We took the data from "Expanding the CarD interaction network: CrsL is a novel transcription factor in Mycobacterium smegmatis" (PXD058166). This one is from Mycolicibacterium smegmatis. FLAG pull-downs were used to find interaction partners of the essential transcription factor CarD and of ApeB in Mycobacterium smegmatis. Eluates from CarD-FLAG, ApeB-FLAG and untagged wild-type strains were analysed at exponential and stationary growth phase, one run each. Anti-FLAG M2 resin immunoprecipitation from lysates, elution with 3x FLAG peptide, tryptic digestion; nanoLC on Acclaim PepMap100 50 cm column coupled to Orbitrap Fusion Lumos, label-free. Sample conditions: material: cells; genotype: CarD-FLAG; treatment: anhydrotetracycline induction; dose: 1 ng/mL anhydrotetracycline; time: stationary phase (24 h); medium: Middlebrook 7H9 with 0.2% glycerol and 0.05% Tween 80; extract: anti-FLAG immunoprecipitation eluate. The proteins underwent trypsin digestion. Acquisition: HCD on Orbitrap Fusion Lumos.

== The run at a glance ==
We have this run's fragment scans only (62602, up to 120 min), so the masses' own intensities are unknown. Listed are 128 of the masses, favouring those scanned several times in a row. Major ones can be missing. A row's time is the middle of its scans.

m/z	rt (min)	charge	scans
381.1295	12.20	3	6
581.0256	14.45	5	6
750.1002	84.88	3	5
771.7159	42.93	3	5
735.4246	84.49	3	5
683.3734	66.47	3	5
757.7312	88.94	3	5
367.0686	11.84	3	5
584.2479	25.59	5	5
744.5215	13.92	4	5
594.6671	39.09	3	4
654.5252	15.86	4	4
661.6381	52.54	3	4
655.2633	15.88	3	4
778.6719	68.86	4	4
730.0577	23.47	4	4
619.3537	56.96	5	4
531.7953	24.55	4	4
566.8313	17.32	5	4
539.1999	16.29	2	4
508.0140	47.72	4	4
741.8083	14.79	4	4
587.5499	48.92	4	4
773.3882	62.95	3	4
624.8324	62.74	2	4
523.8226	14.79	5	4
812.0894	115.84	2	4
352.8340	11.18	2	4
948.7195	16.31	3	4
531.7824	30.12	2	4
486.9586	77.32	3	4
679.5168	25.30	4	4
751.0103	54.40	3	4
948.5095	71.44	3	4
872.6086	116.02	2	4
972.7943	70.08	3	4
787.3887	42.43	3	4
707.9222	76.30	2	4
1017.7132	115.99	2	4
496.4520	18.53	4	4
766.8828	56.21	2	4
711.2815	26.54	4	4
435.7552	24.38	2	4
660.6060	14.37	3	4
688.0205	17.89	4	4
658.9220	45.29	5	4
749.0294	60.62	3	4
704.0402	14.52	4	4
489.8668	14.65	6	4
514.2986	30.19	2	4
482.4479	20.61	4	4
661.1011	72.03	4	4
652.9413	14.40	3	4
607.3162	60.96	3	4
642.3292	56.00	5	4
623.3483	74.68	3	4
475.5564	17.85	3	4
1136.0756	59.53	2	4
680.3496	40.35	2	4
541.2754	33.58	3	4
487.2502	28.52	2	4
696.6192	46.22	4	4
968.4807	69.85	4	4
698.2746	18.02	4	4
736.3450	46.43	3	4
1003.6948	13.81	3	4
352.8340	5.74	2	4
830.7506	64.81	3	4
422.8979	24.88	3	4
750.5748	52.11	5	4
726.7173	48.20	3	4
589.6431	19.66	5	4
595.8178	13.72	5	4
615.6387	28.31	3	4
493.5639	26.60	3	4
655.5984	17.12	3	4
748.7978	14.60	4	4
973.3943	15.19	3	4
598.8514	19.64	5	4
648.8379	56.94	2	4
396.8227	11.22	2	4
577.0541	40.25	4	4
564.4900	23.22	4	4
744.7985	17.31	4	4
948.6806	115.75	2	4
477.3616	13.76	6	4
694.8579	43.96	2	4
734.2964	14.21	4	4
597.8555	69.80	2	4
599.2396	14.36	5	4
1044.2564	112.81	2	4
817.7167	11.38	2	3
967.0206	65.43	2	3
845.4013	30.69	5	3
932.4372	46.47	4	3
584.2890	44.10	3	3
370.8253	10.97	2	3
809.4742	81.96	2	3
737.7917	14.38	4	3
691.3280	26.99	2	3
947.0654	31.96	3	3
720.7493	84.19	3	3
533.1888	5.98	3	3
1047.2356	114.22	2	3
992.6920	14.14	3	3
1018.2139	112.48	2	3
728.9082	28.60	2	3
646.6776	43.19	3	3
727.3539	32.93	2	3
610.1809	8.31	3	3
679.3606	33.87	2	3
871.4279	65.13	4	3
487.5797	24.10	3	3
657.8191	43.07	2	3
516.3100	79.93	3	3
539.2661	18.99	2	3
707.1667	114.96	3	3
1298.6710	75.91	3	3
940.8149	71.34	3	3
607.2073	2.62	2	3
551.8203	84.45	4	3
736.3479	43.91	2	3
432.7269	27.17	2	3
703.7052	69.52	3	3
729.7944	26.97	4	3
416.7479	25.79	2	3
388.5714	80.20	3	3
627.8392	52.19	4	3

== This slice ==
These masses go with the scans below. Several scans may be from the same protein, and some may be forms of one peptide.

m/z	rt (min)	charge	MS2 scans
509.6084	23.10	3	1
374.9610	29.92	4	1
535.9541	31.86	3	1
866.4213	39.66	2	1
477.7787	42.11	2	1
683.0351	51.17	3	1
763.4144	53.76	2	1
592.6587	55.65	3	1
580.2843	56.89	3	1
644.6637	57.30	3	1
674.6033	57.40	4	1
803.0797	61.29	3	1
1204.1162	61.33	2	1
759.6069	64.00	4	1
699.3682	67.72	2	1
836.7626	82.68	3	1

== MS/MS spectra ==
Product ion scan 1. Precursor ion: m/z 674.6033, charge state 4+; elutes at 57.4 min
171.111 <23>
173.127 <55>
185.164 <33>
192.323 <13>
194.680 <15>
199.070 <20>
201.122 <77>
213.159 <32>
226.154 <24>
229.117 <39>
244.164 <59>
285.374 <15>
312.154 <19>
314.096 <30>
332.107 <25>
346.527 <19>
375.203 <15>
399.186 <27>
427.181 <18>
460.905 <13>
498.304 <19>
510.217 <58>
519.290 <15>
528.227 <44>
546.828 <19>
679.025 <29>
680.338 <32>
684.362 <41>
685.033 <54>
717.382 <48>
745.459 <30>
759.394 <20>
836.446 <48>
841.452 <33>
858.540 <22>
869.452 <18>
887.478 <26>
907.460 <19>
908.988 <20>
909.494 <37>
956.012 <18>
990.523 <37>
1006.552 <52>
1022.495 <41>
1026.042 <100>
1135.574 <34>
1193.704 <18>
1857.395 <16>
Interpretation: ESDLTVAYNQMHLTPHLLIFGAPK (very strong, 99%)
From: ESX-1 secretion system protein EccCb1 (eccCb1, A0QNJ2)
Fragment assignments:
y18++	1026.042
y2	244.164
y19+++	717.382
b5-H2O	528.227
y18+++	684.362
y17++	990.523
y16++ M+1	909.494
b3-H2O	314.096
y7	745.459
b3	332.107
y2-H2O	226.154
y8	858.540
y16++	908.988
b2-H2O	199.070
y9++	498.304
y10++	546.828
y11	1193.704
b4-H2O	427.181
y5	519.290

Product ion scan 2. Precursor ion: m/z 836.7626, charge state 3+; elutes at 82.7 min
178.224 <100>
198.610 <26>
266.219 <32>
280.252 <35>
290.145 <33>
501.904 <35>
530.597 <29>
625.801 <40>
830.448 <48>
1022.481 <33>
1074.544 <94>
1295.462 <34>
Interpretation: LDGVHSADNIVEAISSAVQQIADR (weak, 60%)
From: ESX-1 secretion system protein EccCb1 (eccCb1, A0QNJ2), if the peptide is right
Fragment assignments:
y10	1074.544
b12++	625.801
b10	1022.481
y2	290.145

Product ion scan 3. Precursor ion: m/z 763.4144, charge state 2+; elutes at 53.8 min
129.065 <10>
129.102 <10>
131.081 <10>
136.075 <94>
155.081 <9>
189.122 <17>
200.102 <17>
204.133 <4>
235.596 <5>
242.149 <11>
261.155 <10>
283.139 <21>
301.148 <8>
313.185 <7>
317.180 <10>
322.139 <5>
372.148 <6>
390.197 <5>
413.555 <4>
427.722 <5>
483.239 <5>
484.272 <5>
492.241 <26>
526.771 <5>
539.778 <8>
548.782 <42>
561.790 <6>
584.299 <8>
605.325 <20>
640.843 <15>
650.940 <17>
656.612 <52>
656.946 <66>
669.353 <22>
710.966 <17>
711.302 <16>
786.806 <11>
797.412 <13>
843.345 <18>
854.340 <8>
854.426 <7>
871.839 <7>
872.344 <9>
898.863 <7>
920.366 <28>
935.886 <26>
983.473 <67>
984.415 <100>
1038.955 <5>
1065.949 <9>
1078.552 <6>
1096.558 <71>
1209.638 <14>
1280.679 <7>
Interpretation: KGDPTINAGELLAGAV (very strong, 99%)
From: Alkyl hydroperoxide reductase C (MSMEG_4891, A0R1V9)
Fragment assignments:
b11	1096.558
b10	983.473
b11++	548.782
b10++	492.241
b14++	669.353
b3-H2O	283.139
b12++	605.325
y2	189.122
AGA internal	200.102
b13++	640.843
b12	1209.638
b8	797.412
LAG internal	242.149
y4	317.180
b3	301.148
b11-H2O++	539.778
b13	1280.679
LAGA internal	313.185
b9	854.426
NAGE internal	372.148
b11-H2O	1078.552
b9++	427.722
b10-H2O++	483.239

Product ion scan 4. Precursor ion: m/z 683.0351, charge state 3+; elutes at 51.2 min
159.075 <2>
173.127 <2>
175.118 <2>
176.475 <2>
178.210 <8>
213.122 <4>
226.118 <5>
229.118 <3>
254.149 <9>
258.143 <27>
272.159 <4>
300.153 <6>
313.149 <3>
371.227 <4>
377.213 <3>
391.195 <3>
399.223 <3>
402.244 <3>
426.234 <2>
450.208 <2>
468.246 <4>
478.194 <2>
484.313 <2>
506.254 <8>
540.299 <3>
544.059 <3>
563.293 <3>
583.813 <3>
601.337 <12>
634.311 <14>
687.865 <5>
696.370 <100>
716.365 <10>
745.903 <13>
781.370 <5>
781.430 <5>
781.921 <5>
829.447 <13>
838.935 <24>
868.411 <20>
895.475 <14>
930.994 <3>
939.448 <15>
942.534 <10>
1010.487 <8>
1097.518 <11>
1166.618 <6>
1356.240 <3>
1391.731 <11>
Interpretation: SGLLDAVPQSHLLDAGAINR (very strong, 99%)
From: ESX-1 secretion system protein EccCb1 (eccCb1, A0QNJ2)
Fragment assignments:
y13++	696.370
b3	258.143
y16++	838.935
y17++	895.475
y14++	745.903
y8	829.447
y6	601.337
y13	1391.731
y9	942.534
y7	716.365
LDA internal	300.153
y11	1166.618
PQ internal	226.118
b4	371.227
b5-H2O	468.246
y10++	540.299
LD internal	229.118
y11++	583.813
PQSHL internal	563.293
PQS internal	313.149
GLLD internal	399.223
y3	402.244
PQSH internal	450.208
y1	175.118

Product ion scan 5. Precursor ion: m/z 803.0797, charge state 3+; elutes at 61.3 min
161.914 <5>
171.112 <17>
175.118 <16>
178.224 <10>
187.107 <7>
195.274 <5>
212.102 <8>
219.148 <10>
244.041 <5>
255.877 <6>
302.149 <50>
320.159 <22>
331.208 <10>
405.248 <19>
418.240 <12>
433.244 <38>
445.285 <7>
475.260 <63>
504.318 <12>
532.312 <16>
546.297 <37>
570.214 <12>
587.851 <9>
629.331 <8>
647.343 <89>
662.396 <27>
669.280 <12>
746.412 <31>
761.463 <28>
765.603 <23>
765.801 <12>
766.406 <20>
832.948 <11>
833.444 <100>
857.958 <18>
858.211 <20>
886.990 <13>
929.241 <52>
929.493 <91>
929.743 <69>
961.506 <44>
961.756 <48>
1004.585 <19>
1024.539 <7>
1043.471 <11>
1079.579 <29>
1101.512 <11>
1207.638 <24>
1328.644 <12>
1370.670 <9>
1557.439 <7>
Interpretation: ATFIVDPNNEVQFVSVTAGSVGR (very strong, 99%)
From: Alkyl hydroperoxide reductase C (MSMEG_4891, A0R1V9)
Fragment assignments:
y9	833.444
b6	647.343
y5	475.260
b3-H2O	302.149
b4	433.244
y6	546.297
y8	746.412
y11	1079.579
y12	1207.638
b3	320.159
a4	405.248
b5	532.312
y1	175.118
a5	504.318
y4	418.240
b12	1328.644
b10	1101.512
y3	331.208
PN internal	212.102
b6-H2O	629.331
VS internal	187.107

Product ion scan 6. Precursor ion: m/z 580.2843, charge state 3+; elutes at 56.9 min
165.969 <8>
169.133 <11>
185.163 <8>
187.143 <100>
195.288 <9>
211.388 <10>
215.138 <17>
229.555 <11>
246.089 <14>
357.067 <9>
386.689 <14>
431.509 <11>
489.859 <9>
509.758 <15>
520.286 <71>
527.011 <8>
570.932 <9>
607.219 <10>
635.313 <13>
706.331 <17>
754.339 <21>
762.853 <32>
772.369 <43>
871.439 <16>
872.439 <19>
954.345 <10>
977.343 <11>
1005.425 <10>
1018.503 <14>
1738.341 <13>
Interpretation: TLNMNFFVHDPFTR (strong, 90%)
From: Glutamine synthetase (glnA, A0R079)
Fragment assignments:
a2	187.143
y4	520.286
y6	772.369
y12++	762.853
y12-NH3++	754.339
b2	215.138
y7	871.439
y8++	509.758
y8	1018.503
NM internal	246.089
y6++	386.689
y5	635.313

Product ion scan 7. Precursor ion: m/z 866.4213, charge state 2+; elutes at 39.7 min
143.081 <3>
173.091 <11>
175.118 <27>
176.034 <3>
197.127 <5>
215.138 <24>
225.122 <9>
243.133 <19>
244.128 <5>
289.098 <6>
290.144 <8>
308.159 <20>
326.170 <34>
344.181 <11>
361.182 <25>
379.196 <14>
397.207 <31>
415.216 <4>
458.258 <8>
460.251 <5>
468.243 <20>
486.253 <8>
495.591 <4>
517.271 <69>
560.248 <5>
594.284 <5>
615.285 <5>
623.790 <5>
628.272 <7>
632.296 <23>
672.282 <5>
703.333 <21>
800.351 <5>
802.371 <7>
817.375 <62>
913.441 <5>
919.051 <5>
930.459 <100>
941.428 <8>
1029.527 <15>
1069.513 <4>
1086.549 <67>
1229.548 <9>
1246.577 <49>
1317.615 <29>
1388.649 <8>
Interpretation: ELTAAC[+57.0215]GVLNADGVADR (very strong, 99%)
From: Alkyl hydroperoxide reductase C (MSMEG_4891, A0R1V9)
Fragment assignments:
y9	930.459
y5	517.271
y11	1086.549
y8	817.375
y12	1246.577
b3-H2O	326.170
b4-H2O	397.207
y13	1317.615
y1	175.118
y3	361.182
a2	215.138
y6	632.296
y7	703.333
b5-H2O	468.243
b2	243.133
y10	1029.527
b3	344.181
TA internal	173.091
y12-NH3	1229.548
b2-H2O	225.122
y14	1388.649
b5	486.253
a5	458.258
y2	290.144
b8	802.371
b6-H2O	628.272
AC[+57.0215]G internal	289.098
TAA internal	244.128
y12++	623.790
y4	460.251
y8-NH3	800.351
y12-NH3++	615.285
y9-NH3	913.441
b4	415.216
y11-NH3	1069.513
AA internal	143.081

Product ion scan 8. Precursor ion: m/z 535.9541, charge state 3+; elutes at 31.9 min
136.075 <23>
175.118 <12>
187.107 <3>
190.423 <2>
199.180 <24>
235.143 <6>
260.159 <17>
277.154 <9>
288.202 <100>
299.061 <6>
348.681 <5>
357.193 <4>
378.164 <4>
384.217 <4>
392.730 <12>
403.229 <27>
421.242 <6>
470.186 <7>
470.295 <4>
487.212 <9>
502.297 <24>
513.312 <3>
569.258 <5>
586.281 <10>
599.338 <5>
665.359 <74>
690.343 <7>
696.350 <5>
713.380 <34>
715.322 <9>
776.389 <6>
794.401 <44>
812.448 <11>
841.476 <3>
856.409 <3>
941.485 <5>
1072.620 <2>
Interpretation: LIKDENVEYVDIR (very strong, 99%)
From: Glutamine synthetase (glnA, A0R079)
Fragment assignments:
y2	288.202
y5	665.359
y6	794.401
b6	713.380
y3	403.229
a2	199.180
y4	502.297
immonium Y	136.075
y1	175.118
b7	812.448
KDEN internal	487.212
y11++	690.343
y6-H2O	776.389
b8	941.485
b6-NH3	696.350
b6-NH3++	348.681
b5	599.338
b4	470.295
YVD internal	378.164
b6++	357.193

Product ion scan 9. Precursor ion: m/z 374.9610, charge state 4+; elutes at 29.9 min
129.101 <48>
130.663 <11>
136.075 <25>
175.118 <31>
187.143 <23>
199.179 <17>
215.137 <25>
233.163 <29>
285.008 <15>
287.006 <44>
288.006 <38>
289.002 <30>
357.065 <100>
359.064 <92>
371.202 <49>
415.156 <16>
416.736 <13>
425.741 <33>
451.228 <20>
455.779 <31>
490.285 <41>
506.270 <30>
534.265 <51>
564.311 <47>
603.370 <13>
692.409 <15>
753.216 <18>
Interpretation: VRDYLGTKIEFR (very strong, 99%)
From: ESX-1 secretion system protein EccCb1 (eccCb1, A0QNJ2)
Fragment assignments:
b4	534.265
b3	371.202
y4	564.311
y7++	425.741
y1	175.118
a4	506.270
immonium Y	136.075
y3	451.228
y5	692.409
y7-H2O++	416.736

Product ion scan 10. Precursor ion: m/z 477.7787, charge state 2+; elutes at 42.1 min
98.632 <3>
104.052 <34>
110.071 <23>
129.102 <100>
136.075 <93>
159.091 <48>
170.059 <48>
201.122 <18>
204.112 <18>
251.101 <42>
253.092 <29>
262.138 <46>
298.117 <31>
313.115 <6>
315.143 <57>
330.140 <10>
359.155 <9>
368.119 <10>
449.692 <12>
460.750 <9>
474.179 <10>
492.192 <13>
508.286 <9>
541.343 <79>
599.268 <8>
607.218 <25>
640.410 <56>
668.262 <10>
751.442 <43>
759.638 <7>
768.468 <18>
Interpretation: WQVPLGVR (strong, 90%)
From: ESX-1 secretion system protein EccCb1 (eccCb1, A0QNJ2)
Fragment assignments:
y5	541.343
b2	315.143
y6	640.410
immonium W	159.091
y7-NH3	751.442
b2-NH3	298.117
y7	768.468

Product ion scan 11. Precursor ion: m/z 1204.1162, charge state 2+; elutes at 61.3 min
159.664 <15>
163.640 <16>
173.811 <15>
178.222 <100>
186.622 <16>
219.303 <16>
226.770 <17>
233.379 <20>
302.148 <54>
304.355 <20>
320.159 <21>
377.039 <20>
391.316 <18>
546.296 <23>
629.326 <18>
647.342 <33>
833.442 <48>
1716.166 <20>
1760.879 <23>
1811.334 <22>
The same neutral mass as scan 5, in a different charge state and at about the same time. Shared peaks include scan 5's b3, b6, y6 and y9.
Interpretation: ATFIVDPNNEVQFVSVTAGSVGR (weak, 60%)
From: Alkyl hydroperoxide reductase C (MSMEG_4891, A0R1V9), if the peptide is right
Fragment assignments:
b3-H2O	302.148
y9	833.442
b6	647.342
b16	1760.879
y6	546.296
b3	320.159
b6-H2O	629.326

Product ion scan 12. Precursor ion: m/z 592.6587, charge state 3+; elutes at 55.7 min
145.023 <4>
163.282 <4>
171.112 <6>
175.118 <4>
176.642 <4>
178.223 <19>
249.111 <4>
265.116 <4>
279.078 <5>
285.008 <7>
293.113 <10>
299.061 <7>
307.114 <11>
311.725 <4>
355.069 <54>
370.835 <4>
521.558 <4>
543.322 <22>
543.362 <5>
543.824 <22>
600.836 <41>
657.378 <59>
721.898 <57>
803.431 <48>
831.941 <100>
Interpretation: LGYELDSLRGELAALR (very strong, 99%)
From: DivIVA domain-containing protein (MSMEG_5083, A0R2E5)
Fragment assignments:
y15++	831.941
y12++	657.378
y13++	721.898
y14++	803.431
y11++	600.836
y10++ M+1	543.824
y10++	543.322
YE internal	293.113
b2	171.112
y5	543.362
YE-CO internal	265.116
y1	175.118

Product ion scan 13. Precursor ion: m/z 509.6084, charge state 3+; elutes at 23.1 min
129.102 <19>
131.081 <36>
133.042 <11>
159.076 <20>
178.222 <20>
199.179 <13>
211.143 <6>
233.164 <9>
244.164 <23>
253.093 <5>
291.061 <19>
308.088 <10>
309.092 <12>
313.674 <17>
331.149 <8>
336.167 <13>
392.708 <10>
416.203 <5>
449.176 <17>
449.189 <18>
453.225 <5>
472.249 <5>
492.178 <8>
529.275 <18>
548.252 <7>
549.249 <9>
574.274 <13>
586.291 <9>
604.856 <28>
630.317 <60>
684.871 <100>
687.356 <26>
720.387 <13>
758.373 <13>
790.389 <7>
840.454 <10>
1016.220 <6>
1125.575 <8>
Interpretation: SAC[+57.0215]VRIPITGNNPK (very strong, 99%)
From: Glutamine synthetase (glnA, A0R079)
Fragment assignments:
y12++	684.871
y6	630.317
a2	131.081
y11++	604.856
b6	687.356
y2	244.164
b2	159.076
y1-H2O	129.102
y5	529.275
y13++	720.387
b5	574.274
immonium C(cam)	133.042
y8	840.454
b7++	392.708
IP internal	211.143
y4	472.249
C[+57.0215]VR internal	416.203

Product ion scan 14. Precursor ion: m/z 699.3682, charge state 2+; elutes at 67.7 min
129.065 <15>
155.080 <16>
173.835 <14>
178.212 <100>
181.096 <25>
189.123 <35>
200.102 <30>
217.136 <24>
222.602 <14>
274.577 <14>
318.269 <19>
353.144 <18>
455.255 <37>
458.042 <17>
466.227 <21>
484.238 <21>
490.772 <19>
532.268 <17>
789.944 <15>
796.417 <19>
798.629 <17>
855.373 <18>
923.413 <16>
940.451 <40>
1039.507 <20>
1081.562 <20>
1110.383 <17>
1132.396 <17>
Compared with scan 3, the neutral mass is about 128.09 Da lighter. Shared peaks include that scan's y2. Shifted by that mass: scan 3's b10 to 855.373 (b9 here), b12 to 1081.562 (b11 here).
Interpretation: GDPTINAGELLAGAV (strong, 90%)
From: Alkyl hydroperoxide reductase C (MSMEG_4891, A0R1V9)
Fragment assignments:
y2	189.123
AGA internal	200.102
b5-H2O	466.227
b5	484.238
b11	1081.562
b9	855.373
b4-H2O	353.144

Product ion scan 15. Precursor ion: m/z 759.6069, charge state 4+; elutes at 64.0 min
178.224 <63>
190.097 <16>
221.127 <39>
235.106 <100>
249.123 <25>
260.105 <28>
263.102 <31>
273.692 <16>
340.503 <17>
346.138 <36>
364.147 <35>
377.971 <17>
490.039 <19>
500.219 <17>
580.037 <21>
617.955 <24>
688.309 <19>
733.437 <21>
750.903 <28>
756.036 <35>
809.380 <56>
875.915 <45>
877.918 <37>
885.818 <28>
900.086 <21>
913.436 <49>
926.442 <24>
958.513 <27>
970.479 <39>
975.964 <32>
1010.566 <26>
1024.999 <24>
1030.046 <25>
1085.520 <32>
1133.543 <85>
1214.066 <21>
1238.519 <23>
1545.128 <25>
Interpretation: DFTFVC[+57.0215]PTEIAAFGKLNEDFEDRDAK (strong, 90%)
From: Alkyl hydroperoxide reductase C (MSMEG_4891, A0R1V9)
Fragment assignments:
a2	235.106
y20++	1133.543
y21+++	809.380
y16++	913.436
y15++	877.918
b3-H2O	346.138
b3	364.147
y20+++	756.036
b2	263.102
y10	1238.519

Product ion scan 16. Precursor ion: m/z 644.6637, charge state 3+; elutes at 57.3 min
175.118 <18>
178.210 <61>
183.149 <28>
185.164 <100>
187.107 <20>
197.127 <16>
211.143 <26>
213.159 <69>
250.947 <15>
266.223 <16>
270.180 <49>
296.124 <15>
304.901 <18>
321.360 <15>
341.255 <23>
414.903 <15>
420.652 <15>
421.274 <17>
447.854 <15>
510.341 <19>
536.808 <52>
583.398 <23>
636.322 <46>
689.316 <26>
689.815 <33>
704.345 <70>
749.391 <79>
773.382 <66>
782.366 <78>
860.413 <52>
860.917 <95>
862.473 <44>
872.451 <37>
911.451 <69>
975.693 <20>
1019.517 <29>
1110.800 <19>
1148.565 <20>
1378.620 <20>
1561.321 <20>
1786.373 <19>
Interpretation: VLGVSVDNEFVHFQWR (very strong, 99%)
From: Alkyl hydroperoxide reductase C (MSMEG_4891, A0R1V9)
Fragment assignments:
a2	185.164
y14++ M+1	860.917
y12++	782.366
b2	213.159
y5	773.382
y14++	860.413
b3	270.180
y4	636.322
y6	872.451
y10++ M+1	689.815
y7	1019.517
y10++	689.316
y8	1148.565
y1	175.118

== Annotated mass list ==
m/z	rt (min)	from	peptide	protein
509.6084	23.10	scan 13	SAC[+57.0215]VRIPITGNNPK	glnA
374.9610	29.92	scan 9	VRDYLGTKIEFR	eccCb1
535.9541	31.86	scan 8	LIKDENVEYVDIR	glnA
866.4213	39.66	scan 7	ELTAAC[+57.0215]GVLNADGVADR	MSMEG_4891
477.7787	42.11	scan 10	WQVPLGVR	eccCb1
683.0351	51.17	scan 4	SGLLDAVPQSHLLDAGAINR	eccCb1
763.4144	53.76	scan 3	KGDPTINAGELLAGAV	MSMEG_4891
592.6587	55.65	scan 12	LGYELDSLRGELAALR	DivIVA domain-containing protein (A0R2E5)
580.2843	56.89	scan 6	TLNMNFFVHDPFTR	glnA
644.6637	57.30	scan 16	VLGVSVDNEFVHFQWR	MSMEG_4891
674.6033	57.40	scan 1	ESDLTVAYNQMHLTPHLLIFGAPK	eccCb1
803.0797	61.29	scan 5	ATFIVDPNNEVQFVSVTAGSVGR	MSMEG_4891
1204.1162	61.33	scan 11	ATFIVDPNNEVQFVSVTAGSVGR (uncertain)	MSMEG_4891, if the peptide is right
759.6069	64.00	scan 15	DFTFVC[+57.0215]PTEIAAFGKLNEDFEDRDAK	MSMEG_4891
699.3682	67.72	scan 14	GDPTINAGELLAGAV	MSMEG_4891
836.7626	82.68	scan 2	LDGVHSADNIVEAISSAVQQIADR (uncertain)	eccCb1, if the peptide is right

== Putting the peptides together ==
- Scans 1, 4, 9 and 10: 4 peptides of ESX-1 secretion system protein EccCb1 (eccCb1, A0QNJ2). These scans cover residues 241-252, 349-380 and 412-431 of its 593 residues. Scan 2 may belong here too.
- Scans 3, 5, 7, 14, 15 and 16: 6 peptides of Alkyl hydroperoxide reductase C (MSMEG_4891, A0R1V9). These scans cover residues 56-97, 117-156 and 180-195 of its 195 residues. Scan 11 may belong here too.
- Scans 6, 8 and 13: 3 peptides of Glutamine synthetase (glnA, A0R079). These scans cover residues 12-24, 88-101 and 348-361 of its 478 residues.